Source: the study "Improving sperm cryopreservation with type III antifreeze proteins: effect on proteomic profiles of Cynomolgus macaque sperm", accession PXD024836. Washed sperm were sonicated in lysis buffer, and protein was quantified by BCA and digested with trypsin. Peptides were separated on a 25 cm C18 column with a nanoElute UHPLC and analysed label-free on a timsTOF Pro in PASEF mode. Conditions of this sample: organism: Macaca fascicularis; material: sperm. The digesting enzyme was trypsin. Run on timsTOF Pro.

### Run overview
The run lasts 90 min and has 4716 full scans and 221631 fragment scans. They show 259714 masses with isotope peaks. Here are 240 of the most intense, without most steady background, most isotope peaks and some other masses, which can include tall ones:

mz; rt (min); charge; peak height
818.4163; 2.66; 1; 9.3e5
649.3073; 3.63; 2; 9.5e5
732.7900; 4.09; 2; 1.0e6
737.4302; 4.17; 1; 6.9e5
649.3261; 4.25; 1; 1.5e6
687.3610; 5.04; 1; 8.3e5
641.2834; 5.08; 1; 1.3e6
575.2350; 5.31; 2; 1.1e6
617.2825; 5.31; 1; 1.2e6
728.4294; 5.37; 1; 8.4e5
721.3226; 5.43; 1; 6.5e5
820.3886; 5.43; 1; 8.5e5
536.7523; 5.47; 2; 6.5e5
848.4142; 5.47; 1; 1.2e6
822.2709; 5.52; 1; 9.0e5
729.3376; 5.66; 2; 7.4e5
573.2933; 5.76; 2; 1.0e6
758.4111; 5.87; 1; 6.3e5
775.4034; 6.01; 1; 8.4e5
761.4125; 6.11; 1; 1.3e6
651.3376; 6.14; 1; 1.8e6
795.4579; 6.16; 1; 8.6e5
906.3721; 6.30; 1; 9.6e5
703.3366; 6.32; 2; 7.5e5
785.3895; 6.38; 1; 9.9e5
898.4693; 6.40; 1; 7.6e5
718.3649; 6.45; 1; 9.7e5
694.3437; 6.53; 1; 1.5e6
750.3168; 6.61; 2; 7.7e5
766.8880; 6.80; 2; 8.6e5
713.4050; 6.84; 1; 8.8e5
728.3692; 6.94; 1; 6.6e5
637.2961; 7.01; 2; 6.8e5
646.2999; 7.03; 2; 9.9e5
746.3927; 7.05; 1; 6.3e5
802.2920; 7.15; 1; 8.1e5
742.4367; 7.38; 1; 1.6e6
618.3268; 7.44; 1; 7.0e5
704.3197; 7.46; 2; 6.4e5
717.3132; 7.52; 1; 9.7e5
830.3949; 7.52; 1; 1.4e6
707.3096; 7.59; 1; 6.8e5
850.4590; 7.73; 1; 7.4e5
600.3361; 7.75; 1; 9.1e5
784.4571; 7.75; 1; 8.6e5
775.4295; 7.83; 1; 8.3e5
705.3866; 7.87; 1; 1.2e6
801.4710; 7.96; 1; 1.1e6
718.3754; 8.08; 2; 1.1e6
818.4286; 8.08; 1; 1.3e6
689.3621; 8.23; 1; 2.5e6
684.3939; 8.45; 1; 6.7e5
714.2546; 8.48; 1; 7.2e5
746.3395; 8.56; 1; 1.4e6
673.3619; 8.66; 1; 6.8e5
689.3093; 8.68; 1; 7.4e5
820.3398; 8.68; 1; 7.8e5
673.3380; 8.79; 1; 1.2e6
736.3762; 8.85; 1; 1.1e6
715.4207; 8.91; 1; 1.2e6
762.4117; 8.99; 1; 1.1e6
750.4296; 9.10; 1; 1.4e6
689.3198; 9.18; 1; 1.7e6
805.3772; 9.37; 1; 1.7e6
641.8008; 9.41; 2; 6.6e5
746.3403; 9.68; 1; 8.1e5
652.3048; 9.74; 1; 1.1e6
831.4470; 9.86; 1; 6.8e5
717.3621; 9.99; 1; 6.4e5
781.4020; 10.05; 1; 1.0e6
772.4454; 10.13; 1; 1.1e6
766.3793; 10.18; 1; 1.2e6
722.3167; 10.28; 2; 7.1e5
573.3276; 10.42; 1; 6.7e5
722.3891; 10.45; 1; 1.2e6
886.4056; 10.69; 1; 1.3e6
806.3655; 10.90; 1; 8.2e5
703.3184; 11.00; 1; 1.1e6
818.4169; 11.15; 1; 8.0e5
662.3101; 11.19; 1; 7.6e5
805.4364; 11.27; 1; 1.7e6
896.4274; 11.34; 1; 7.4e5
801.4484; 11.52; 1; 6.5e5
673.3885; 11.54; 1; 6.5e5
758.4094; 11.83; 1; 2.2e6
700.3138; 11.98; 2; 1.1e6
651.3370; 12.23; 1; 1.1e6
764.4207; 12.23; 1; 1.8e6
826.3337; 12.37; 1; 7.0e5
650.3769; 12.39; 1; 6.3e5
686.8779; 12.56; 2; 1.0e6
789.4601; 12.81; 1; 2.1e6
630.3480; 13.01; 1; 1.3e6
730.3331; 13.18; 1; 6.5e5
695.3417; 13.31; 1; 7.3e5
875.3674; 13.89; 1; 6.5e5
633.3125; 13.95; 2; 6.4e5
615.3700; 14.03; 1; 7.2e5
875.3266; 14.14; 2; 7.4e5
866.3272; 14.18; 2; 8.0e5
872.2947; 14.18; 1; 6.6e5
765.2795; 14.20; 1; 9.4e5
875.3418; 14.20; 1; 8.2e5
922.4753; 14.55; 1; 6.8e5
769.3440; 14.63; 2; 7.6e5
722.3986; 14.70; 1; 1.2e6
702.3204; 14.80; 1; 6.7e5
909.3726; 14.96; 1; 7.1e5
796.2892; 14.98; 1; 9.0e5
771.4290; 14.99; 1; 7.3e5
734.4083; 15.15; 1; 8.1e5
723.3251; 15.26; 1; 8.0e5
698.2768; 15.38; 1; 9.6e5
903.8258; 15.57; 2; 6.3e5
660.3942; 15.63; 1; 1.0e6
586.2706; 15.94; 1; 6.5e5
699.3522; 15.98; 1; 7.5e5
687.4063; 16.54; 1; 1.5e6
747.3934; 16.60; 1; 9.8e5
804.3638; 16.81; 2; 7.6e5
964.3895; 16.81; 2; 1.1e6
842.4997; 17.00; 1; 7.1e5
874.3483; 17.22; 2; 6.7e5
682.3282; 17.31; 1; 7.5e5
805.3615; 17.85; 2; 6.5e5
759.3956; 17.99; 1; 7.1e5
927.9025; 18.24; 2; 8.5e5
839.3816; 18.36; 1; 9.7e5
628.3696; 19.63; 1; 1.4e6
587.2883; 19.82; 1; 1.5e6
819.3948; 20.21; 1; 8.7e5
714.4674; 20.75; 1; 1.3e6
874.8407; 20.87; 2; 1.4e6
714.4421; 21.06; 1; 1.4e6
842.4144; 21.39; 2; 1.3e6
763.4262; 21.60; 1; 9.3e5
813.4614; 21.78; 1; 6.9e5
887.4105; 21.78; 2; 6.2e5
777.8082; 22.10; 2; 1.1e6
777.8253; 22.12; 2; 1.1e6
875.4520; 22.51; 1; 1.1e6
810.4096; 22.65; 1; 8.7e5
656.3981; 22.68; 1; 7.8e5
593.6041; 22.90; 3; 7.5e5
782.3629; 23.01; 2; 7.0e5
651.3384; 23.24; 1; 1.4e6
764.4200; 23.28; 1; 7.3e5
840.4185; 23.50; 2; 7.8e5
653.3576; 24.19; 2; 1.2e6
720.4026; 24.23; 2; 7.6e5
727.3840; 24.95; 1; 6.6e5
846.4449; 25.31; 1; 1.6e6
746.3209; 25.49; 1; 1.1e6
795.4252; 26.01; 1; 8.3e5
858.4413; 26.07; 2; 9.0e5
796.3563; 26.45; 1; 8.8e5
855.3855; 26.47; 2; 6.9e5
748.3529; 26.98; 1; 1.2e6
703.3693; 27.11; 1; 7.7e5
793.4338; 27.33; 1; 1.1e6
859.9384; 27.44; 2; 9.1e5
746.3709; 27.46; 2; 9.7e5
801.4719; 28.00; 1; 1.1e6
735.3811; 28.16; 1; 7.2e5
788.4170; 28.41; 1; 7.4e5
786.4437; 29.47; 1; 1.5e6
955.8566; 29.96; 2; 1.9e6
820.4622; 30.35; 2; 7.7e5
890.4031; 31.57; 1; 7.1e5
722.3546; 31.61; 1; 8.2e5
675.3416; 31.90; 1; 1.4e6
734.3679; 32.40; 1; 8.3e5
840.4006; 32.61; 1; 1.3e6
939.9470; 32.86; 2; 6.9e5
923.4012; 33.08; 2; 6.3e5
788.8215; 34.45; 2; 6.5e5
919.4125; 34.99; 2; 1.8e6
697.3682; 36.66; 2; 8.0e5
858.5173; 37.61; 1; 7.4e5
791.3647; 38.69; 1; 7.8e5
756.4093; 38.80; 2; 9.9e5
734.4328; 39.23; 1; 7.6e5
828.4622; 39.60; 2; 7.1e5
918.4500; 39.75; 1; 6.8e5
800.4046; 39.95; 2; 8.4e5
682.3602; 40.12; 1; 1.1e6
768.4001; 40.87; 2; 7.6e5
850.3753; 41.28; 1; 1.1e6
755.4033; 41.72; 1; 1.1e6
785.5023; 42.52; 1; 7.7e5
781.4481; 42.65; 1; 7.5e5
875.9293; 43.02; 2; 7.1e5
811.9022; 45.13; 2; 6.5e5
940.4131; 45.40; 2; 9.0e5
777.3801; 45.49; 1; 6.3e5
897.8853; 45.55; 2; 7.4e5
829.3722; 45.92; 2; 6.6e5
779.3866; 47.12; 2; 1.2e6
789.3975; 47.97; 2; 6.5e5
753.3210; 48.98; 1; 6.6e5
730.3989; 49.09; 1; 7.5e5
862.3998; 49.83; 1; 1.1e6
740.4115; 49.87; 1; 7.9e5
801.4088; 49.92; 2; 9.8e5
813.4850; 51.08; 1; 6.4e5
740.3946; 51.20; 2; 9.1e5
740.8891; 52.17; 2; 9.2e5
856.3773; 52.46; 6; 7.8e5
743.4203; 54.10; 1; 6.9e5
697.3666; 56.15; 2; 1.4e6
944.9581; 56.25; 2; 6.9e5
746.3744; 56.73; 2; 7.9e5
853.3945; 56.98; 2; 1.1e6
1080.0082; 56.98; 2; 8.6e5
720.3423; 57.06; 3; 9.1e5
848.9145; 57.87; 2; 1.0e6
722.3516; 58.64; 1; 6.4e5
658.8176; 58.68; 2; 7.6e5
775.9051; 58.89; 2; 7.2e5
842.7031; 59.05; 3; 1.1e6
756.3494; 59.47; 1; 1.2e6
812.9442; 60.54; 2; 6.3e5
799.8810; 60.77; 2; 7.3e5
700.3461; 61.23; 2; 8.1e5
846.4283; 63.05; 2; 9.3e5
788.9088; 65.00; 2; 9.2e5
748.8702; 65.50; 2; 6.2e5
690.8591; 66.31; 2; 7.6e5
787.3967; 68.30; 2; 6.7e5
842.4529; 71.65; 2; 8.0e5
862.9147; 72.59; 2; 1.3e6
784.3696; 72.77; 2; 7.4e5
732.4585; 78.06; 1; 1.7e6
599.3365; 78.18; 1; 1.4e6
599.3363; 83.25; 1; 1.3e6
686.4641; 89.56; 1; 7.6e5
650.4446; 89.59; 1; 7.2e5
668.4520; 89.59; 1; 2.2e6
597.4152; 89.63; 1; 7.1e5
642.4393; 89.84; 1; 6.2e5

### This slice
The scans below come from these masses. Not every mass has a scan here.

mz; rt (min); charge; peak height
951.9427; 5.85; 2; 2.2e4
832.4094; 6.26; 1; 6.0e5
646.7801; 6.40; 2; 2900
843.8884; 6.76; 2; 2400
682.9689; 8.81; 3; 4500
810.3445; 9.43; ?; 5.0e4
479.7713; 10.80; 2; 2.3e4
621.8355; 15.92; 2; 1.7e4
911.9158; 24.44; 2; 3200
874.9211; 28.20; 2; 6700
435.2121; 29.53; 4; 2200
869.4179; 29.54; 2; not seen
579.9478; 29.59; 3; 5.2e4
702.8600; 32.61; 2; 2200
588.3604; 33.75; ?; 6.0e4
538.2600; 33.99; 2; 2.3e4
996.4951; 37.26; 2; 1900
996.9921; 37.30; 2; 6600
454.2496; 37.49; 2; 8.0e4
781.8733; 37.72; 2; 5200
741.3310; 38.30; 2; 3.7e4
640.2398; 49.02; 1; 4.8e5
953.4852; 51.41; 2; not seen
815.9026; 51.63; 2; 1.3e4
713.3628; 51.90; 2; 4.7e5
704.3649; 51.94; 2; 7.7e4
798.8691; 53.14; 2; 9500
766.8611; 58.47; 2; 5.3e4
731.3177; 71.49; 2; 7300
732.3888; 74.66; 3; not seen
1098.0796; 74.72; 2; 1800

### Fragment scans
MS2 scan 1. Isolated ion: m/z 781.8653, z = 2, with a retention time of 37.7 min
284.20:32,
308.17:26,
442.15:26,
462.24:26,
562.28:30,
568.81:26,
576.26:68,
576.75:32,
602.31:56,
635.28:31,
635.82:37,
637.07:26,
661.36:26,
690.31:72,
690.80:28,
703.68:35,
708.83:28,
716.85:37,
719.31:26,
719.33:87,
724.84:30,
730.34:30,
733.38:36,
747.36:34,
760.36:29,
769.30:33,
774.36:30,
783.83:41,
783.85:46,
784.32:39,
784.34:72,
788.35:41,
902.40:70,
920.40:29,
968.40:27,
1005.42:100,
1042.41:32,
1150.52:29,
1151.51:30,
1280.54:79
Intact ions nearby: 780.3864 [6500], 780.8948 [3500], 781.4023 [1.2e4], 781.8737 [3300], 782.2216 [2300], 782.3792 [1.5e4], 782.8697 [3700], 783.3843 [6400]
First choice: ALVEFTNS[Dehydrated]PDC[Carbamidomethyl]LSK 0.40
Peak assignments: 719.33 = y6 | 902.40 = y8 | 788.35 = y7 | 284.20 = b3 | 1151.51 = y10+i | 1150.52 = y10 | 661.36 = b6

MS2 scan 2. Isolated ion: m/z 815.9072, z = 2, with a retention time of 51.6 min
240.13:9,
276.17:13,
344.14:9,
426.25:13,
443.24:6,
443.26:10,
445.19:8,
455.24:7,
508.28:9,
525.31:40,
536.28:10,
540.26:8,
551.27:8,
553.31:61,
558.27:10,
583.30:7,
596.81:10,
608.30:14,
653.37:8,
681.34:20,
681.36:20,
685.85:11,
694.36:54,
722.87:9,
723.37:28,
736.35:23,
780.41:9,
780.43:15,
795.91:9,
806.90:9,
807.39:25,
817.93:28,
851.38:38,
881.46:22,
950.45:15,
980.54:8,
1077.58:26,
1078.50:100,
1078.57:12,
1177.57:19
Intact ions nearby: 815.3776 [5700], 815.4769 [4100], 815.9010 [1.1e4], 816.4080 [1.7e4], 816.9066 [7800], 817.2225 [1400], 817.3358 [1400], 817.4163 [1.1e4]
First choice: WGPLVGAVDQGTSSTR 0.99
Peak assignments: 1078.50 = y11 | 553.31 = b5 | 694.36 = y14^2 | 525.31 = a5 | 851.38 = y8 | 807.39 = precursor-NH3^2 | 736.35 = y7 | 681.36 = b7 | 1177.57 = y12 | 780.43 = b8 | 950.45 = y9 | 608.30 = y6 | 276.17 = y2 | 806.90 = precursor-H2O^2 | 722.87 = y15^2 | 551.27 = y5 | 653.37 = a7

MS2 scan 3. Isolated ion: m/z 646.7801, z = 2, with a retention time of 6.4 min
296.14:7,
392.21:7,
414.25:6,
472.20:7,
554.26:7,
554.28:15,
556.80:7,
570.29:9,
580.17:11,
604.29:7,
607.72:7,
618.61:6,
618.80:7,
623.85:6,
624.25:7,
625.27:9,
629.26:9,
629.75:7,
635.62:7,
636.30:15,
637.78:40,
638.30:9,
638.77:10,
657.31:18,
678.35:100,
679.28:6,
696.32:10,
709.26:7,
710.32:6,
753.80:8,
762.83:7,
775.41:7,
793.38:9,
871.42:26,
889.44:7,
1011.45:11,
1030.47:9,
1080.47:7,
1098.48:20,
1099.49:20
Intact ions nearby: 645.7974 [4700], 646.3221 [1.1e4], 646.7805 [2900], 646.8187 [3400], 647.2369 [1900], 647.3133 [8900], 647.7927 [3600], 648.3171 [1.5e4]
First choice: GHSMSDPGVSYR 0.75
Peak assignments: 678.35 = y6 | 637.78 = precursor-H2O^2 | 1099.49 = y10+i | 1098.48 = y10 | 1011.45 = y9 | 793.38 = y7 | 1080.47 = y10-H2O

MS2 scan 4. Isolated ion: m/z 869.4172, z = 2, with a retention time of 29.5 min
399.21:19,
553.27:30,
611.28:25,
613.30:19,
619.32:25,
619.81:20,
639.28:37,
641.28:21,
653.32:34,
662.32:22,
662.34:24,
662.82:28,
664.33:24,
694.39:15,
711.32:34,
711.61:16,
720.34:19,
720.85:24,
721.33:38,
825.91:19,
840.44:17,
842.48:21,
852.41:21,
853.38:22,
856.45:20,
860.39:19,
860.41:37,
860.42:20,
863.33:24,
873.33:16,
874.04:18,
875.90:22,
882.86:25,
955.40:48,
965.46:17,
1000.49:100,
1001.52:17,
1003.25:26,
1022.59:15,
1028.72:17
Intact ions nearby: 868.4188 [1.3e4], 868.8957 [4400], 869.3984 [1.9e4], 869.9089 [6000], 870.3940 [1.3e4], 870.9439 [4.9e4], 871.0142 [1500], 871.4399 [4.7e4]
First choice: LWDSHVC[Carbamidomethyl]GASLLSHR 0.90
Peak assignments: 1000.49 = y9 | 955.40 = b8 | 639.28 = b5 | 653.32 = y12-H2O^2 | 662.34 = y12^2 | 860.42 = precursor-H2O^2 | 399.21 = y3 | 720.34 = b6-H2O | 694.39 = y6-H2O

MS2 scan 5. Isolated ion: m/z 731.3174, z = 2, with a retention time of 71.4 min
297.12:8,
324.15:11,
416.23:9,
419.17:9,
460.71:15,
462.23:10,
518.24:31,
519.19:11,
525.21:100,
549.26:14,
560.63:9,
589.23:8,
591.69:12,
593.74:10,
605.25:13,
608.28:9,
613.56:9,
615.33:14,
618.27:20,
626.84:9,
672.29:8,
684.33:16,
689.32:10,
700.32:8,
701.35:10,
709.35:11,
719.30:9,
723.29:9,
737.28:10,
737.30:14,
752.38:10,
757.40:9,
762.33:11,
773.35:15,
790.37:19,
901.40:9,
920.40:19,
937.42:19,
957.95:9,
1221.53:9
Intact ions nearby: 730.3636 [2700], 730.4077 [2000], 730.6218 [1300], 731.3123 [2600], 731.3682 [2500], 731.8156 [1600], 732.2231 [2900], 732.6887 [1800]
First choice: SLNFSSATEPMMF 0.85
Peak assignments: 525.21 = y4 | 937.42 = b9 | 790.37 = b8-H2O | 549.26 = b5 | 462.23 = b4 | 689.32 = b7-H2O | 737.28 = y6-H2O | 297.12 = y2

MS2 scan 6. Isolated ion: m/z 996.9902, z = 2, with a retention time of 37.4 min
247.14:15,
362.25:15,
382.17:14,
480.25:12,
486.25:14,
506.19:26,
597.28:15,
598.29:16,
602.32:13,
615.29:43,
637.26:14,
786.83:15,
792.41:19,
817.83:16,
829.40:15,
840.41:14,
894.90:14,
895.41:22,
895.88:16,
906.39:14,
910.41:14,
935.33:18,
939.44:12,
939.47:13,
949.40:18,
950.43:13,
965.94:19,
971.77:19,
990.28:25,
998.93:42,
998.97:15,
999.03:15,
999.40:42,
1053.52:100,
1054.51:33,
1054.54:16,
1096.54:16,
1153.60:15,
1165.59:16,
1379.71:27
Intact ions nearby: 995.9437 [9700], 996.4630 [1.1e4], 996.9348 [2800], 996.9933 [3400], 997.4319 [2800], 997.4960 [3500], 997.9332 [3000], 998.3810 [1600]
First choice: SPTISEPQVPQPENEALR[Deamidated] 0.15; alternatively SPTISEPQVPQPEN[Deamidated]EALR 0.10; alternatively SPTISEPQVPQPENEALR isolated at M+1 0.10
Peak assignments for the first candidate: 615.29 = b6 | 1054.51 = y9 | 597.28 = b6-H2O | 829.40 = y7 | 1153.60 = y10 | 486.25 = b5 | 840.41 = b8 | 939.47 = b9 | 939.44 = y8-H2O

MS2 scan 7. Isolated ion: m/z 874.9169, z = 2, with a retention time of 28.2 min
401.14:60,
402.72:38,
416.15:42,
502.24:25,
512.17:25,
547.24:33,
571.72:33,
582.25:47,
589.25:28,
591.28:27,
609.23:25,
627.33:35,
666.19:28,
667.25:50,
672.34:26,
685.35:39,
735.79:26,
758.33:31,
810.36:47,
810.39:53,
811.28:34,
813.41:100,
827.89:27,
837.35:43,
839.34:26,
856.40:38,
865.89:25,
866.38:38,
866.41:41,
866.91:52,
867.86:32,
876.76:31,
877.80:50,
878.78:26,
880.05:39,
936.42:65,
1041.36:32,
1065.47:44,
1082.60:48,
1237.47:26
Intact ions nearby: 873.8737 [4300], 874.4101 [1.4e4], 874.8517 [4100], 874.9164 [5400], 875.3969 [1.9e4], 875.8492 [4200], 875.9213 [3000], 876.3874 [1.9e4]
First choice: PGMDEHGLVQPGEVQR 0.70
Peak assignments: 813.41 = y7 | 936.42 = b9 | 401.14 = b4 | 866.91 = precursor-NH3^2+i | 667.25 = b6 | 1082.60 = y10 | 837.35 = b8 | 866.41 = precursor-NH3^2 | 685.35 = y6 | 512.17 = b5-H2O

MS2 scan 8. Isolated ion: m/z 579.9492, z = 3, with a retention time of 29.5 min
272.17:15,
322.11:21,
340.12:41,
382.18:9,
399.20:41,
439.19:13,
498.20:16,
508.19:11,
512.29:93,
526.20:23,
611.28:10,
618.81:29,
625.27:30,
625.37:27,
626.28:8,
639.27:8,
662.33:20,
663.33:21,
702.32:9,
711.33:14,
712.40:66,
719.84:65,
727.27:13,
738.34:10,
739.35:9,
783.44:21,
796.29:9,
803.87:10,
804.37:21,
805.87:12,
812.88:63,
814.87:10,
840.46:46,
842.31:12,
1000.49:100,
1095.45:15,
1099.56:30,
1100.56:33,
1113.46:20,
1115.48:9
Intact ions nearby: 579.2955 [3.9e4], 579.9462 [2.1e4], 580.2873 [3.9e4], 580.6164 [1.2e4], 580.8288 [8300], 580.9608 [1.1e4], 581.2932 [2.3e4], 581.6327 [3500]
The same neutral mass as scan 4, in a different charge state and at about the same time. The peaks in common include that scan's b5, y3, y9 and y12^2.
First choice: LWDSHVC[Carbamidomethyl]GASLLSHR 0.99
Peak assignments: 1000.49 = y9 | 512.29 = y4 | 712.40 = y6 | 719.84 = y13^2 | 812.88 = y14^2 | 840.46 = y8 | 399.20 = y3 | 340.12 = internal DSH | 1100.56 = y10+i | 1099.56 = y10 | 618.81 = y11^2 | 625.37 = y5 | 526.20 = internal WDSH | 322.11 = internal DSH-H2O | 783.44 = y7 | 804.37 = y14-NH3^2 | 1113.46 = b10 | 662.33 = y12^2 | 272.17 = a2 | 1095.45 = b10-H2O | 711.33 = y13-NH3^2 | 439.19 = internal DSHV | 803.87 = y14-H2O^2 | 611.28 = a5 | 738.34 = b6 | 382.18 = y3-NH3 | 639.27 = b5

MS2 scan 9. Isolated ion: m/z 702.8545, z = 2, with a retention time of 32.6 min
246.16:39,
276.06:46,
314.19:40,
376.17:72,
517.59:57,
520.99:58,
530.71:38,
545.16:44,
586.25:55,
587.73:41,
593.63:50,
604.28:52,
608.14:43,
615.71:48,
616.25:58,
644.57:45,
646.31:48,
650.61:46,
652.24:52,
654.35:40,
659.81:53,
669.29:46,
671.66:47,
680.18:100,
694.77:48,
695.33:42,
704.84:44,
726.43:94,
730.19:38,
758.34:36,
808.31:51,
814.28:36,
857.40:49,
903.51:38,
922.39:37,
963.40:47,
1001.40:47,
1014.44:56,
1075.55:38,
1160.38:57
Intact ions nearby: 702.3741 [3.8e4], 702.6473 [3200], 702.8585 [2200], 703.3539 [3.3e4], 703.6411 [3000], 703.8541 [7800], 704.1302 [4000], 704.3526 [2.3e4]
First choice: KELLLEEC[Carbamidomethyl]WGK 0.30
Peak assignments: 726.43 = b6 | 808.31 = y6

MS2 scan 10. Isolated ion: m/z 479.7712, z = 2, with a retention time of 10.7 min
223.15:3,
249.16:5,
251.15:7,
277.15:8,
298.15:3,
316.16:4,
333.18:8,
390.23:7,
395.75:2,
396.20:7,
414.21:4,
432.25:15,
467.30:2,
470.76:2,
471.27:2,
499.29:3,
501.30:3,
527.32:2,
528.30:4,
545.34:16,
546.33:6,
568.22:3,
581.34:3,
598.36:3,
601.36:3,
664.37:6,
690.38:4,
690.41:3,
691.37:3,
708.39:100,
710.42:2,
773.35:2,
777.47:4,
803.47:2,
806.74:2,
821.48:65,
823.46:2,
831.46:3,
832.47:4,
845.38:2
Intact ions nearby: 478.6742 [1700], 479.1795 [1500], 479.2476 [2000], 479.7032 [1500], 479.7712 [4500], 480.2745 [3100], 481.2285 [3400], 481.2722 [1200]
First choice: HLYIVTGR 0.99
Peak assignments: 708.39 = y6 | 821.48 = y7 | 545.34 = y5 | 432.25 = y4 | 277.15 = internal LY | 333.18 = y3 | 396.20 = b3-H2O | 251.15 = b2 | 390.23 = internal LYI | 316.16 = y3-NH3 | 690.38 = y6-H2O | 414.21 = b3 | 223.15 = a2 | 691.37 = y6-NH3 | 803.47 = y7-H2O | 471.27 = precursor-NH3^2 | 527.32 = y5-H2O | 470.76 = precursor-H2O^2

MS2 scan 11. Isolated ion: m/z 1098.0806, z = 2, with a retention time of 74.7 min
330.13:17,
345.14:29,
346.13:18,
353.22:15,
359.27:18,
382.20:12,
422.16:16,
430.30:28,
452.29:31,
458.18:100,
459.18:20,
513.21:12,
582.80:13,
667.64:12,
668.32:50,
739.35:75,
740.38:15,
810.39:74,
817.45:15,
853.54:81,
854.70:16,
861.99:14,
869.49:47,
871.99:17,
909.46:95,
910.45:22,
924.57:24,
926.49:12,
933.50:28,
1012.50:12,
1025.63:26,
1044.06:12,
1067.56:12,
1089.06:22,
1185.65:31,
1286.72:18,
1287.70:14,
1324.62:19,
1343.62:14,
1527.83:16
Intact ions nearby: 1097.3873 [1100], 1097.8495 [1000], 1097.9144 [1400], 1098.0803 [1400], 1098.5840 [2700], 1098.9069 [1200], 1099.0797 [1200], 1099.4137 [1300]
First choice: [Acetyl]-ASEQPLAAVTC[Carbamidomethyl]TAPVNIAVIK 0.99
Peak assignments: 458.18 = b4 | 909.46 = b9 | 853.54 = y8 | 739.35 = b7 | 810.39 = b8 | 668.32 = b6 | 869.49 = y17^2 | 1185.65 = y11 | 345.14 = internal SEQ | 430.30 = y4 | 1025.63 = y10 | 924.57 = y9 | 1089.06 = precursor-H2O^2 | 1324.62 = b13-H2O | 359.27 = y3 | 1286.72 = y12 | 330.13 = b3 | 1527.83 = y15 | 353.22 = internal PLAA | 382.20 = internal APVN

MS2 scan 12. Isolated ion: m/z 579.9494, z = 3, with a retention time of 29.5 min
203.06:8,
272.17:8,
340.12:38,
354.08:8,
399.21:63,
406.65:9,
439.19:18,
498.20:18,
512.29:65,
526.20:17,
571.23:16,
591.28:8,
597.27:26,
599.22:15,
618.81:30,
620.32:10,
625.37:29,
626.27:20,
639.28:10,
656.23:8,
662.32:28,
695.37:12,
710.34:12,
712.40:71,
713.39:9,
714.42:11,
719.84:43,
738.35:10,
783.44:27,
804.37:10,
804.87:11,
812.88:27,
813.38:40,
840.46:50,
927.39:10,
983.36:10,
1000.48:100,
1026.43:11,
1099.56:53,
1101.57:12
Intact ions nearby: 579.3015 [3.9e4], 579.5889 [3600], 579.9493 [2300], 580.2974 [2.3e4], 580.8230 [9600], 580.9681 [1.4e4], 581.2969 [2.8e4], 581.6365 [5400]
Same precursor as scan 8 and at about the same time. The peaks in common include scan 8's y7, y8, y9, y10, y11^2, y12^2, y13^2 and y14^2.
First choice: LWDSHVC[Carbamidomethyl]GASLLSHR 0.99
Peak assignments: 1000.48 = y9 | 712.40 = y6 | 512.29 = y4 | 399.21 = y3 | 1099.56 = y10 | 840.46 = y8 | 719.84 = y13^2 | 813.38 = y14^2+i | 340.12 = internal DSH | 618.81 = y11^2 | 625.37 = y5 | 662.32 = y12^2 | 812.88 = y14^2 | 783.44 = y7 | 439.19 = internal DSHV | 526.20 = internal WDSH | 695.37 = y6-NH3 | 1026.43 = b9 | 804.87 = y14-NH3^2+i | 804.37 = y14-NH3^2 | 738.35 = b6 | 639.28 = b5 | 272.17 = a2

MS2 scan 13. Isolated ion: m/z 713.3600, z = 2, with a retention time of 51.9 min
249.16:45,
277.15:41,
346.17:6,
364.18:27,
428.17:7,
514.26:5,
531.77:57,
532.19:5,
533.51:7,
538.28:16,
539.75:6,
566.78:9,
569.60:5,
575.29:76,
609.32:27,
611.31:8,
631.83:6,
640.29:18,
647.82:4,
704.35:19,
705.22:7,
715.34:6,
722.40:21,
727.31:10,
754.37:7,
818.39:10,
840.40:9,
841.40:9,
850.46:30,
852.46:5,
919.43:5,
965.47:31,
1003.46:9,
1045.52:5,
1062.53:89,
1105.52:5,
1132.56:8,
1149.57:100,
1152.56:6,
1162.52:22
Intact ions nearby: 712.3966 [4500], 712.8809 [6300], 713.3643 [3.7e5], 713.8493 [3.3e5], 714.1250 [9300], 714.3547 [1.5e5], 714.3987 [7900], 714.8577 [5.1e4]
First choice: YISPDQLADLYK 0.99
Peak assignments: 1149.57 = y10 | 1062.53 = y9 | 575.29 = y10^2 | 531.77 = y9^2 | 249.16 = a2 | 277.15 = b2 | 965.47 = y8 | 850.46 = y7 | 364.18 = b3 | 609.32 = y5 | 722.40 = y6 | 704.35 = precursor-H2O^2 | 640.29 = internal PDQLAD | 538.28 = y4 | 1003.46 = b9 | 428.17 = internal SPDQ | 346.17 = b3-H2O | 631.83 = y11^2

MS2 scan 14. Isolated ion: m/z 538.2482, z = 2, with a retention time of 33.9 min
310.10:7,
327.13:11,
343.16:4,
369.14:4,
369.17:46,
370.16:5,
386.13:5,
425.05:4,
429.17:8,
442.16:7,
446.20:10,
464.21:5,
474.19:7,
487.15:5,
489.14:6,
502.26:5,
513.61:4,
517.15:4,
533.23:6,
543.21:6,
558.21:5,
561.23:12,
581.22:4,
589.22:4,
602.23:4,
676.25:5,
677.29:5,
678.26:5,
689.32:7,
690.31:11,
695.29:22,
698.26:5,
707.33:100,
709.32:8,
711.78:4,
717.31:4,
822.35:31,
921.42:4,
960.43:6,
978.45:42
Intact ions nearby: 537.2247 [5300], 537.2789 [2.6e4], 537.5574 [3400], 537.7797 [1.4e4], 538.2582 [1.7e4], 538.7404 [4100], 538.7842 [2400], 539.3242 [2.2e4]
First choice: PGVDPNDFSK 0.99
Peak assignments: 707.33 = y6 | 369.17 = b4 | 978.45 = y9 | 822.35 = y7 | 695.29 = b7 | 561.23 = internal PNDFS | 327.13 = internal DPN | 690.31 = y6-NH3 | 442.16 = internal DPND | 689.32 = y6-H2O | 474.19 = internal PNDF | 960.43 = y9-H2O | 678.26 = b7-NH3 | 677.29 = b7-H2O | 921.42 = y8

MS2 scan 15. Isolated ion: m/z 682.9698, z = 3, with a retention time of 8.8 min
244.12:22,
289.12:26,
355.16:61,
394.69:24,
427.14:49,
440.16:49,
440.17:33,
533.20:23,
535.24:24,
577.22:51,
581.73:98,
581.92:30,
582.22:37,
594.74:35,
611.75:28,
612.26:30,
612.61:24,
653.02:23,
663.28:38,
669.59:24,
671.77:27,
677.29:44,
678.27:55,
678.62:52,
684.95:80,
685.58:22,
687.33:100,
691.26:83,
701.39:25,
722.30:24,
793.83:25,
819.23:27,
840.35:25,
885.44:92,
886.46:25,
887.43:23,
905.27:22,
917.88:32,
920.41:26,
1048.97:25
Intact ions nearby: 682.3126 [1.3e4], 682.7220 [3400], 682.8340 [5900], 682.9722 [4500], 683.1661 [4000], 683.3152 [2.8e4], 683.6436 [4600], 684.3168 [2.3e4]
First choice: HAC[Carbamidomethyl]AHNPTGTDPTPEQWK 0.85
Peak assignments: 687.33 = y5 | 581.73 = b11^2 | 885.44 = y7 | 691.26 = b6 | 355.16 = internal PEQ | 577.22 = b5 | 677.29 = precursor-NH3^3 | 663.28 = a6 | 440.17 = b4 | 671.77 = b13-H2O^2 | 289.12 = b5^2 | 793.83 = b15^2 | 394.69 = y6^2

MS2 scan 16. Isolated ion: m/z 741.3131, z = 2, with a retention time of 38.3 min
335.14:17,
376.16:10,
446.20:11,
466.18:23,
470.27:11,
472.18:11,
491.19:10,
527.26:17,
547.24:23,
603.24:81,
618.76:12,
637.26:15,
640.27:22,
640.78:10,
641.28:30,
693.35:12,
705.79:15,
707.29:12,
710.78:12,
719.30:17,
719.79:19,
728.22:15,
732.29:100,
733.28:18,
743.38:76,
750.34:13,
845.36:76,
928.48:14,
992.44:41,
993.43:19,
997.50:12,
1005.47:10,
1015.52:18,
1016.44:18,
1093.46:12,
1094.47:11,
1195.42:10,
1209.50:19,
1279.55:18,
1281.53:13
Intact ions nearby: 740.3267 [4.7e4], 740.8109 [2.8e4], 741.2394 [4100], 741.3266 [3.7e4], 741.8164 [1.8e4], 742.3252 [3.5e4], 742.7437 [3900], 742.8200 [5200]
First choice: AMADTFLEHMC[Carbamidomethyl]R 0.99
Peak assignments: 732.29 = y5 | 603.24 = y4 | 845.36 = y6 | 992.44 = y7 | 466.18 = y3 | 547.24 = y8^2 | 640.27 = y10^2 | 1016.44 = b9 | 1279.55 = y10 | 335.14 = y2 | 527.26 = internal FLEH | 637.26 = b6 | 705.79 = y11^2 | 750.34 = b7 | 1093.46 = y8 | 472.18 = b5-H2O

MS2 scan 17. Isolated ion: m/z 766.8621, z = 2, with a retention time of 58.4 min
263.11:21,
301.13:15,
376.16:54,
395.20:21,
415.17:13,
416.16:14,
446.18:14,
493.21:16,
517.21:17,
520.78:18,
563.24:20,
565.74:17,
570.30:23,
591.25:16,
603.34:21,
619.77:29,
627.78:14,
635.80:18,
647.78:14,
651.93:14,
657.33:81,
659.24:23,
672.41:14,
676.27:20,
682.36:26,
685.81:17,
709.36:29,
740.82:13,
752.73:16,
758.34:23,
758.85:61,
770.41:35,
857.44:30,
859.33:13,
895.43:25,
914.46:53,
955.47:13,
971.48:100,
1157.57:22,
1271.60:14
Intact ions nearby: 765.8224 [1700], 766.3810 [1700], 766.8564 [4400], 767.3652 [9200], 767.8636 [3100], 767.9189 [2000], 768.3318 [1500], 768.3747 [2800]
First choice: FNNWGGSLSLGHPF 0.99
Peak assignments: 971.48 = y10 | 657.33 = y6 | 376.16 = b3 | 914.46 = y9 | 770.41 = y7 | 857.44 = y8 | 570.30 = y5 | 659.24 = b6-NH3 | 758.34 = precursor-NH3^2 | 1157.57 = y11 | 395.20 = internal SLGH | 676.27 = b6 | 635.80 = b12^2 | 301.13 = internal NW | 1271.60 = y12

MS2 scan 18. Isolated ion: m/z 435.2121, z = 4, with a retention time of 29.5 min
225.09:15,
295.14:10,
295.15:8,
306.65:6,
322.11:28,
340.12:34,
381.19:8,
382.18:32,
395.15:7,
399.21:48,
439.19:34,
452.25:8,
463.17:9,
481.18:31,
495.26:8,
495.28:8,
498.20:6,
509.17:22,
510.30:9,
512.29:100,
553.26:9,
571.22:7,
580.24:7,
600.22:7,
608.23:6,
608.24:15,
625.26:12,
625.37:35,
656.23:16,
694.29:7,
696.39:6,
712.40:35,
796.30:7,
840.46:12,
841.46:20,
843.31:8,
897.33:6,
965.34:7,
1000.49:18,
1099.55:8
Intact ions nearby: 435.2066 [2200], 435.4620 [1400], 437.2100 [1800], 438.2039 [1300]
Same neutral mass as scan 8, at another charge and at about the same time. Shared peaks include scan 8's y3, y4, y5, y6, y8, y9 and y10.
First choice: LWDSHVC[Carbamidomethyl]GASLLSHR 0.99
Peak assignments: 512.29 = y4 | 399.21 = y3 | 712.40 = y6 | 625.37 = y5 | 439.19 = internal DSHV | 340.12 = internal DSH | 382.18 = y3-NH3 | 322.11 = internal DSH-H2O | 1000.49 = y9 | 840.46 = y8 | 381.19 = y3-H2O | 495.26 = y4-NH3 | 1099.55 = y10

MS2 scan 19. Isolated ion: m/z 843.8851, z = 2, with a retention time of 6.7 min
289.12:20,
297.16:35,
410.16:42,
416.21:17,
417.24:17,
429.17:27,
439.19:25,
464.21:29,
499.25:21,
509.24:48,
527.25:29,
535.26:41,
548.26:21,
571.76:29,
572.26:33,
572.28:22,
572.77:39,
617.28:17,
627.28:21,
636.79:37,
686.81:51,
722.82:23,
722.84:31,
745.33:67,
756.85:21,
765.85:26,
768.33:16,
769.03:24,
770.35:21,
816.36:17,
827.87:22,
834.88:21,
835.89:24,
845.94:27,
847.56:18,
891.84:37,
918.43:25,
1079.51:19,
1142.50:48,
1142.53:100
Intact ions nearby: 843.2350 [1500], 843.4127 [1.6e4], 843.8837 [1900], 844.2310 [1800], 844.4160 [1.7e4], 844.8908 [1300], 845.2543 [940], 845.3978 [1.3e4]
First choice: GVSATEPQTAHSMTNR 0.90
Peak assignments: 1142.53 = y10 | 745.33 = y6 | 686.81 = y12^2 | 572.77 = y10^2+2i | 297.16 = b4-H2O | 572.26 = y10^2+i | 527.25 = b6-H2O | 571.76 = y10^2 | 765.85 = y14^2 | 770.35 = b8 | 756.85 = b15^2 | 834.88 = precursor-H2O^2 | 627.28 = y11-H2O^2 | 1079.51 = b11 | 816.36 = y7 | 416.21 = b5

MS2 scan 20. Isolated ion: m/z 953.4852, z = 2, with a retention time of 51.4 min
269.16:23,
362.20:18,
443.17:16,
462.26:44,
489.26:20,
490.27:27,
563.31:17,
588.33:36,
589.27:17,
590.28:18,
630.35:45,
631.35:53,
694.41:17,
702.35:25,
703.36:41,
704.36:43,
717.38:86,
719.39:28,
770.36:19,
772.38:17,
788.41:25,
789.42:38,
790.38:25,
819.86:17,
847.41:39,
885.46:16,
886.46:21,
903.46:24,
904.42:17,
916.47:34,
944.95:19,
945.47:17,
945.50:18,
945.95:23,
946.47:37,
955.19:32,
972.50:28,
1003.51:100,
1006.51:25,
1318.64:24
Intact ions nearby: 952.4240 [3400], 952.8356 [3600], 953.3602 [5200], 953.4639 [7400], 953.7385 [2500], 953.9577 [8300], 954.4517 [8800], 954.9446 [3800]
First choice: VIFEVDSLSQASPATVSR 0.99
Peak assignments: 1003.51 = y10 | 717.38 = y7 | 630.35 = y6 | 462.26 = y4 | 703.36 = b6 | 847.41 = y16^2 | 588.33 = b5 | 916.47 = y9 | 972.50 = b9-H2O | 788.41 = y8 | 790.38 = b7 | 903.46 = b8 | 1318.64 = y13 | 489.26 = b4 | 772.38 = b7-H2O | 885.46 = b8-H2O

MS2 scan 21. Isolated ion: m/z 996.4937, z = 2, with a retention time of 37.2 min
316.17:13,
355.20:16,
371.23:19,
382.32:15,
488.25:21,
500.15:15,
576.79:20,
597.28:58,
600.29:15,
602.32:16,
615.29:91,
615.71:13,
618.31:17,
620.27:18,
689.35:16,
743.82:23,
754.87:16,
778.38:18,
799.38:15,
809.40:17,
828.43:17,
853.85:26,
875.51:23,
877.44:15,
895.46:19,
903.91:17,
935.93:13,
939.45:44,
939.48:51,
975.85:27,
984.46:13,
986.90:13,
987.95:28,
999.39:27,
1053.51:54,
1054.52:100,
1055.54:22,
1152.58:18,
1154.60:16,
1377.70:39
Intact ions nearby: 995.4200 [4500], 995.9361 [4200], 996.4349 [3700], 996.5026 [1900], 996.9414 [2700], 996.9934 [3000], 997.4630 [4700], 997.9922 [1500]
First choice: SPTISEPQVPQPENEALR 0.90
Peak assignments: 615.29 = b6 | 597.28 = b6-H2O | 1053.51 = y9 | 939.48 = b9 | 939.45 = y8-NH3 | 1377.70 = y12 | 576.79 = y10^2 | 895.46 = y16-H2O^2 | 1152.58 = y10 | 828.43 = y7 | 602.32 = y5 | 689.35 = y12^2

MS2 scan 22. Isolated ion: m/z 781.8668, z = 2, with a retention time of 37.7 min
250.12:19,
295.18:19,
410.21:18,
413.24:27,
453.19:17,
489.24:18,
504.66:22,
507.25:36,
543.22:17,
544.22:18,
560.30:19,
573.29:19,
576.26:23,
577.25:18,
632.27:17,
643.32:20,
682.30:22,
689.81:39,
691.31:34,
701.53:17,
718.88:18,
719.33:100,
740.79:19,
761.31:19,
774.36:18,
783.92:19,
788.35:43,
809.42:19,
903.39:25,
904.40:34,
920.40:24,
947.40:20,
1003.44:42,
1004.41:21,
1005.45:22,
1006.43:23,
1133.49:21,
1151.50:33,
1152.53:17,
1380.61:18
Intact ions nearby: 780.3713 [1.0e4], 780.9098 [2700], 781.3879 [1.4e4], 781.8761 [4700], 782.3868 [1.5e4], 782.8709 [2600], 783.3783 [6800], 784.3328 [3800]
First choice: ALVEFTNS[Dehydrated]PDC[Carbamidomethyl]LSK 0.25; alternatively ALVEFT[Dehydrated]NSPDC[Carbamidomethyl]LSK 0.15
Positional isomers that this scan does not fully resolve.
Peak assignments for the first candidate: 719.33 = y6 | 788.35 = y7 | 1003.44 = y9 | 689.81 = y12^2 | 507.25 = y4 | 413.24 = b4 | 1133.49 = y10-NH3 | 560.30 = b5 | 489.24 = y4-H2O

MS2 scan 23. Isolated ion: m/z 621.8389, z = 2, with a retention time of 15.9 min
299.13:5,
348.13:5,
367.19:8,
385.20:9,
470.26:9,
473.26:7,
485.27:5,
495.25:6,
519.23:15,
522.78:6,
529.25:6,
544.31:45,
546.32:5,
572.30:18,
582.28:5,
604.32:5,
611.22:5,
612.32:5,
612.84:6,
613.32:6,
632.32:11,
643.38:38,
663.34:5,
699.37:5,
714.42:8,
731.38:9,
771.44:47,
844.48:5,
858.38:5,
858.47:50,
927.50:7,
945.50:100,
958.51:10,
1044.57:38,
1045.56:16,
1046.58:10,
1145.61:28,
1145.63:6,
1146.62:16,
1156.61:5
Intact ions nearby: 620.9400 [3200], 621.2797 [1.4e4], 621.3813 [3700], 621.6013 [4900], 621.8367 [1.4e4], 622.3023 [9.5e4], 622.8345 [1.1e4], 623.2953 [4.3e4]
First choice: PTVSSGAVGLAQR 0.99
Peak assignments: 945.50 = y10 | 858.47 = y9 | 771.44 = y8 | 544.31 = y5 | 1044.57 = y11 | 643.38 = y6 | 385.20 = b4 | 714.42 = y7 | 367.19 = b4-H2O | 473.26 = y10^2 | 927.50 = y10-H2O | 1145.63 = y12 | 613.32 = precursor-NH3^2 | 612.84 = precursor-H2O^2 | 582.28 = b7-H2O

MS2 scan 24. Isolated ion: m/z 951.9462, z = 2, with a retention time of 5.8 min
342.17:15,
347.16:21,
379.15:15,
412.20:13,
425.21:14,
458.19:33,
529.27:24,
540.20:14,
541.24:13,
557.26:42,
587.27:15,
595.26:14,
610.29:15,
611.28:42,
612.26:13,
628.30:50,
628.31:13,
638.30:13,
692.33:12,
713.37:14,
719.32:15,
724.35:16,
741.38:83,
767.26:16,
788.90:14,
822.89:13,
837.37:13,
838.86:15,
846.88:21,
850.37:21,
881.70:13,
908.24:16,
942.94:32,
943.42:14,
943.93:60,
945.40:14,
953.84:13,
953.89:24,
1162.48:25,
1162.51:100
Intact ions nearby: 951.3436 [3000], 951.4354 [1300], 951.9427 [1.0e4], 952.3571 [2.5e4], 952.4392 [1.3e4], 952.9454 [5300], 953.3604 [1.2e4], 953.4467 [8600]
First choice: SQNQVAIPSQDQEHGHK 0.90
Peak assignments: 1162.51 = y10 | 741.38 = b7 | 628.30 = b6 | 557.26 = b5 | 611.28 = b6-NH3 | 458.19 = b4 | 942.94 = precursor-H2O^2 | 529.27 = a5 | 850.37 = y7 | 724.35 = b7-NH3 | 610.29 = b6-H2O | 943.42 = precursor-NH3^2 | 638.30 = y11^2

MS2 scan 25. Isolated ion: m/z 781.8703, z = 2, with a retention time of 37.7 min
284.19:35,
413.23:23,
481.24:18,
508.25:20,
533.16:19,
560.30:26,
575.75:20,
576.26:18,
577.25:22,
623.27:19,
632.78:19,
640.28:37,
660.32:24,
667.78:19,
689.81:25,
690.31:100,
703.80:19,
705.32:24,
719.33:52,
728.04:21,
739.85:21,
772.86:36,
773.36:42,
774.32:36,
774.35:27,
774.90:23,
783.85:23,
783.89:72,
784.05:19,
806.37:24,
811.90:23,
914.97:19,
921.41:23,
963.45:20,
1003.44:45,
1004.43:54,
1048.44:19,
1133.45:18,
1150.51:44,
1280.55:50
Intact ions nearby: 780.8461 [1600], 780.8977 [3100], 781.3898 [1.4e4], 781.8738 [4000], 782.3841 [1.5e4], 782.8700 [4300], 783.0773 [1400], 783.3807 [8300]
First choice: ALVEFT[Dehydrated]NSPDC[Carbamidomethyl]LSK 0.35
Peak assignments: 719.33 = y6 | 1003.44 = y9 | 1150.51 = y10 | 773.36 = precursor-NH3^2 | 640.28 = y11^2 | 772.86 = precursor-H2O^2 | 284.19 = b3 | 560.30 = b5 | 689.81 = y12^2 | 806.37 = y7

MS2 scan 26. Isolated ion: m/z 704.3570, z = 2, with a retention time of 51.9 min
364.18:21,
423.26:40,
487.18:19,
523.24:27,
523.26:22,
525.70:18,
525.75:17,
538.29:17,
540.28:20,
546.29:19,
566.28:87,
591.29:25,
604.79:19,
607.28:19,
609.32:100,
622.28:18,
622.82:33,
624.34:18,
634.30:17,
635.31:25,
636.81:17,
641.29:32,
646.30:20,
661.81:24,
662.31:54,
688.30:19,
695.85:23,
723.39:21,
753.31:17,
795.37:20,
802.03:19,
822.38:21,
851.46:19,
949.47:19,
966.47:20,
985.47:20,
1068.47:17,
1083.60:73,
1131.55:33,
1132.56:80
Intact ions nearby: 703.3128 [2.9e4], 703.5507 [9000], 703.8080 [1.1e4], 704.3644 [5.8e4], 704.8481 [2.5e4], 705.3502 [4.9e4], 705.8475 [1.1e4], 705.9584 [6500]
Against scan 13, this peptide measures about 18.01 Da lighter. Shared peaks include that scan's b3 and y5. Shifted by that mass, divided by the ion's charge: scan 13's y10 to 1131.55, y10^2 to 566.28, y11^2 to 622.82.
First choice: YISPD[Dehydrated]QLADLYK 0.75; alternatively YIS[Dehydrated]PDQLADLYK 0.05
Positional isomers that this scan does not fully resolve.
Peak assignments for the first candidate: 609.32 = y5 | 566.28 = y10^2 | 423.26 = y3 | 622.82 = y11^2 | 1131.55 = y10 | 695.85 = precursor-NH3^2 | 364.18 = b3

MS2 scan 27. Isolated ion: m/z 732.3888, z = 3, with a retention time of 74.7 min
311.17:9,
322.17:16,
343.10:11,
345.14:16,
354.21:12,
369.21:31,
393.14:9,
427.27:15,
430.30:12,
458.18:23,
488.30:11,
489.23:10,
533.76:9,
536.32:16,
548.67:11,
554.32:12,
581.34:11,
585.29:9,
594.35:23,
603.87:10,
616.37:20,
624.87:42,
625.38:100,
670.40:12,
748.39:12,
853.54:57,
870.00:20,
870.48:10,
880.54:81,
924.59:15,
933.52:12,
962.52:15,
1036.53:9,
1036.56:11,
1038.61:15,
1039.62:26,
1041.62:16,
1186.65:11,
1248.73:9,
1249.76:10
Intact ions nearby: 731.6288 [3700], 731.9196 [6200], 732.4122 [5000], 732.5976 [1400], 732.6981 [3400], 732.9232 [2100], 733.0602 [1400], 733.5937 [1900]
Same neutral mass as scan 11, in a different charge state and at about the same time. Shared peaks include that scan's b4, y4, y8 and y9.
First choice: [Acetyl]-ASEQPLAAVTC[Carbamidomethyl]TAPVNIAVIK 0.90
Peak assignments: 853.54 = y8 | 458.18 = b4 | 427.27 = y8^2 | 924.59 = y9 | 933.52 = y18^2 | 430.30 = y4

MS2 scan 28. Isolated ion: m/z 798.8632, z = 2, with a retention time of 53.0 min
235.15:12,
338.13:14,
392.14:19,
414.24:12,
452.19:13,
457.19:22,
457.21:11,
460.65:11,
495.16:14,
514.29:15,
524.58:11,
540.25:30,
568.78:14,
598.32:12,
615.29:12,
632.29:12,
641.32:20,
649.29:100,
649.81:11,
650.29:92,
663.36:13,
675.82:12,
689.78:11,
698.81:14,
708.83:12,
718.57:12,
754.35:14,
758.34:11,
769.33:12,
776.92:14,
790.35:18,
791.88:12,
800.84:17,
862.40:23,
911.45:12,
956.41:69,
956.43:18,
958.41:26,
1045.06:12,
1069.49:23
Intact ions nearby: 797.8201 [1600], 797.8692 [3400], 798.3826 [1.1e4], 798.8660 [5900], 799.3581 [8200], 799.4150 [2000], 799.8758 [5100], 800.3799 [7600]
First choice: ALDPMLDDSVM[Oxidation]FAR 0.75
Peak assignments: 649.29 = y11^2 | 956.41 = y8 | 540.25 = y4 | 958.41 = b9 | 1069.49 = y9 | 641.32 = b6 | 790.35 = precursor-NH3^2 | 754.35 = y13-H2O^2

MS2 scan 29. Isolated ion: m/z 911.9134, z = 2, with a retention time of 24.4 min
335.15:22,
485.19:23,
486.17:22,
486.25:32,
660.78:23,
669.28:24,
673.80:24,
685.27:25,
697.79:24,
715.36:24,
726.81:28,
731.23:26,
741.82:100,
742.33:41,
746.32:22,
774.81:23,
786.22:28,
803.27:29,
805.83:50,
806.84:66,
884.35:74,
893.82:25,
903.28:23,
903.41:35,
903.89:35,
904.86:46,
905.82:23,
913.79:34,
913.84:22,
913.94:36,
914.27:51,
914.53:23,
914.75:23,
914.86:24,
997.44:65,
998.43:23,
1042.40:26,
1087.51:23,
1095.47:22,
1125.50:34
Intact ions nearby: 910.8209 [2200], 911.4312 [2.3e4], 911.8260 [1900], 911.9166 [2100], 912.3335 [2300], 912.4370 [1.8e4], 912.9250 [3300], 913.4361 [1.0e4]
First choice: VIESGPDQLNDN[Deamidated]EYTK 0.35; alternatively VIESGPDQLN[Deamidated]DNEYTK 0.25
Positional isomers that this scan does not fully resolve.
Peak assignments for the first candidate: 884.35 = y7 | 997.44 = y8 | 805.83 = y14^2 | 903.41 = precursor-NH3^2 | 1125.50 = y9 | 486.25 = b5 | 669.28 = y11^2 | 697.79 = y12^2 | 660.78 = y11-NH3^2

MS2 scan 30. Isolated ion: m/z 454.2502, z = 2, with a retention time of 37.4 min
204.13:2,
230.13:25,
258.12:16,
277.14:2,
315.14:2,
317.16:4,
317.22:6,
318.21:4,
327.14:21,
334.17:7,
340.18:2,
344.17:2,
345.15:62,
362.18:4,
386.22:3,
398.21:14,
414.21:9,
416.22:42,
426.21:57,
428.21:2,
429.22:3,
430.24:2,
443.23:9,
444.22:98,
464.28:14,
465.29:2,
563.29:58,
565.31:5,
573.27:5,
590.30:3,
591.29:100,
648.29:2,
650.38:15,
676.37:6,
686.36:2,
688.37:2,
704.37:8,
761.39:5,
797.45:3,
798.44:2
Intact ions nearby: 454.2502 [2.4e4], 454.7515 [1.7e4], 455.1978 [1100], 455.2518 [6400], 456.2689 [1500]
First choice: unassigned

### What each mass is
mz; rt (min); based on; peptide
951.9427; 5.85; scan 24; SQNQVAIPSQDQEHGHK
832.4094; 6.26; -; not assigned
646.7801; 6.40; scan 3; GHSMSDPGVSYR (uncertain)
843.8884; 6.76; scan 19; GVSATEPQTAHSMTNR
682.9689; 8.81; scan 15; HAC[Carbamidomethyl]AHNPTGTDPTPEQWK
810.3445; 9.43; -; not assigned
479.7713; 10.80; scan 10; HLYIVTGR
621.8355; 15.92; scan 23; PTVSSGAVGLAQR
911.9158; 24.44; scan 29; VIESGPDQLNDN[Deamidated]EYTK (only a guess)
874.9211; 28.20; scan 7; PGMDEHGLVQPGEVQR (uncertain)
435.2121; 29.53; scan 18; LWDSHVC[Carbamidomethyl]GASLLSHR
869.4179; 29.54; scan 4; LWDSHVC[Carbamidomethyl]GASLLSHR
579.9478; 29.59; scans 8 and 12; LWDSHVC[Carbamidomethyl]GASLLSHR
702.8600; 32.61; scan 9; KELLLEEC[Carbamidomethyl]WGK (only a guess)
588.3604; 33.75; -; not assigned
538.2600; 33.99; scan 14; PGVDPNDFSK
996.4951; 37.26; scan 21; SPTISEPQVPQPENEALR
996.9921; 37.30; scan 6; SPTISEPQVPQPENEALR[Deamidated] (only a guess)
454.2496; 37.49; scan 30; not assigned
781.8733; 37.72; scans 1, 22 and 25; ALVEFTNS[Dehydrated]PDC[Carbamidomethyl]LSK (only a guess)
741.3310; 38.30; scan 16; AMADTFLEHMC[Carbamidomethyl]R
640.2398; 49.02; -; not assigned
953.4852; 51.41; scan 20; VIFEVDSLSQASPATVSR
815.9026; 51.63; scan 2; WGPLVGAVDQGTSSTR
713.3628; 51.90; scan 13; YISPDQLADLYK
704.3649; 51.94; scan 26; YISPD[Dehydrated]QLADLYK (site uncertain)
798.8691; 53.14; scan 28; ALDPMLDDSVM[Oxidation]FAR (uncertain)
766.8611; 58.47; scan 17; FNNWGGSLSLGHPF
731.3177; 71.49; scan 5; SLNFSSATEPMMF
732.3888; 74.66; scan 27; [Acetyl]-ASEQPLAAVTC[Carbamidomethyl]TAPVNIAVIK
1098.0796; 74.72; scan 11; [Acetyl]-ASEQPLAAVTC[Carbamidomethyl]TAPVNIAVIK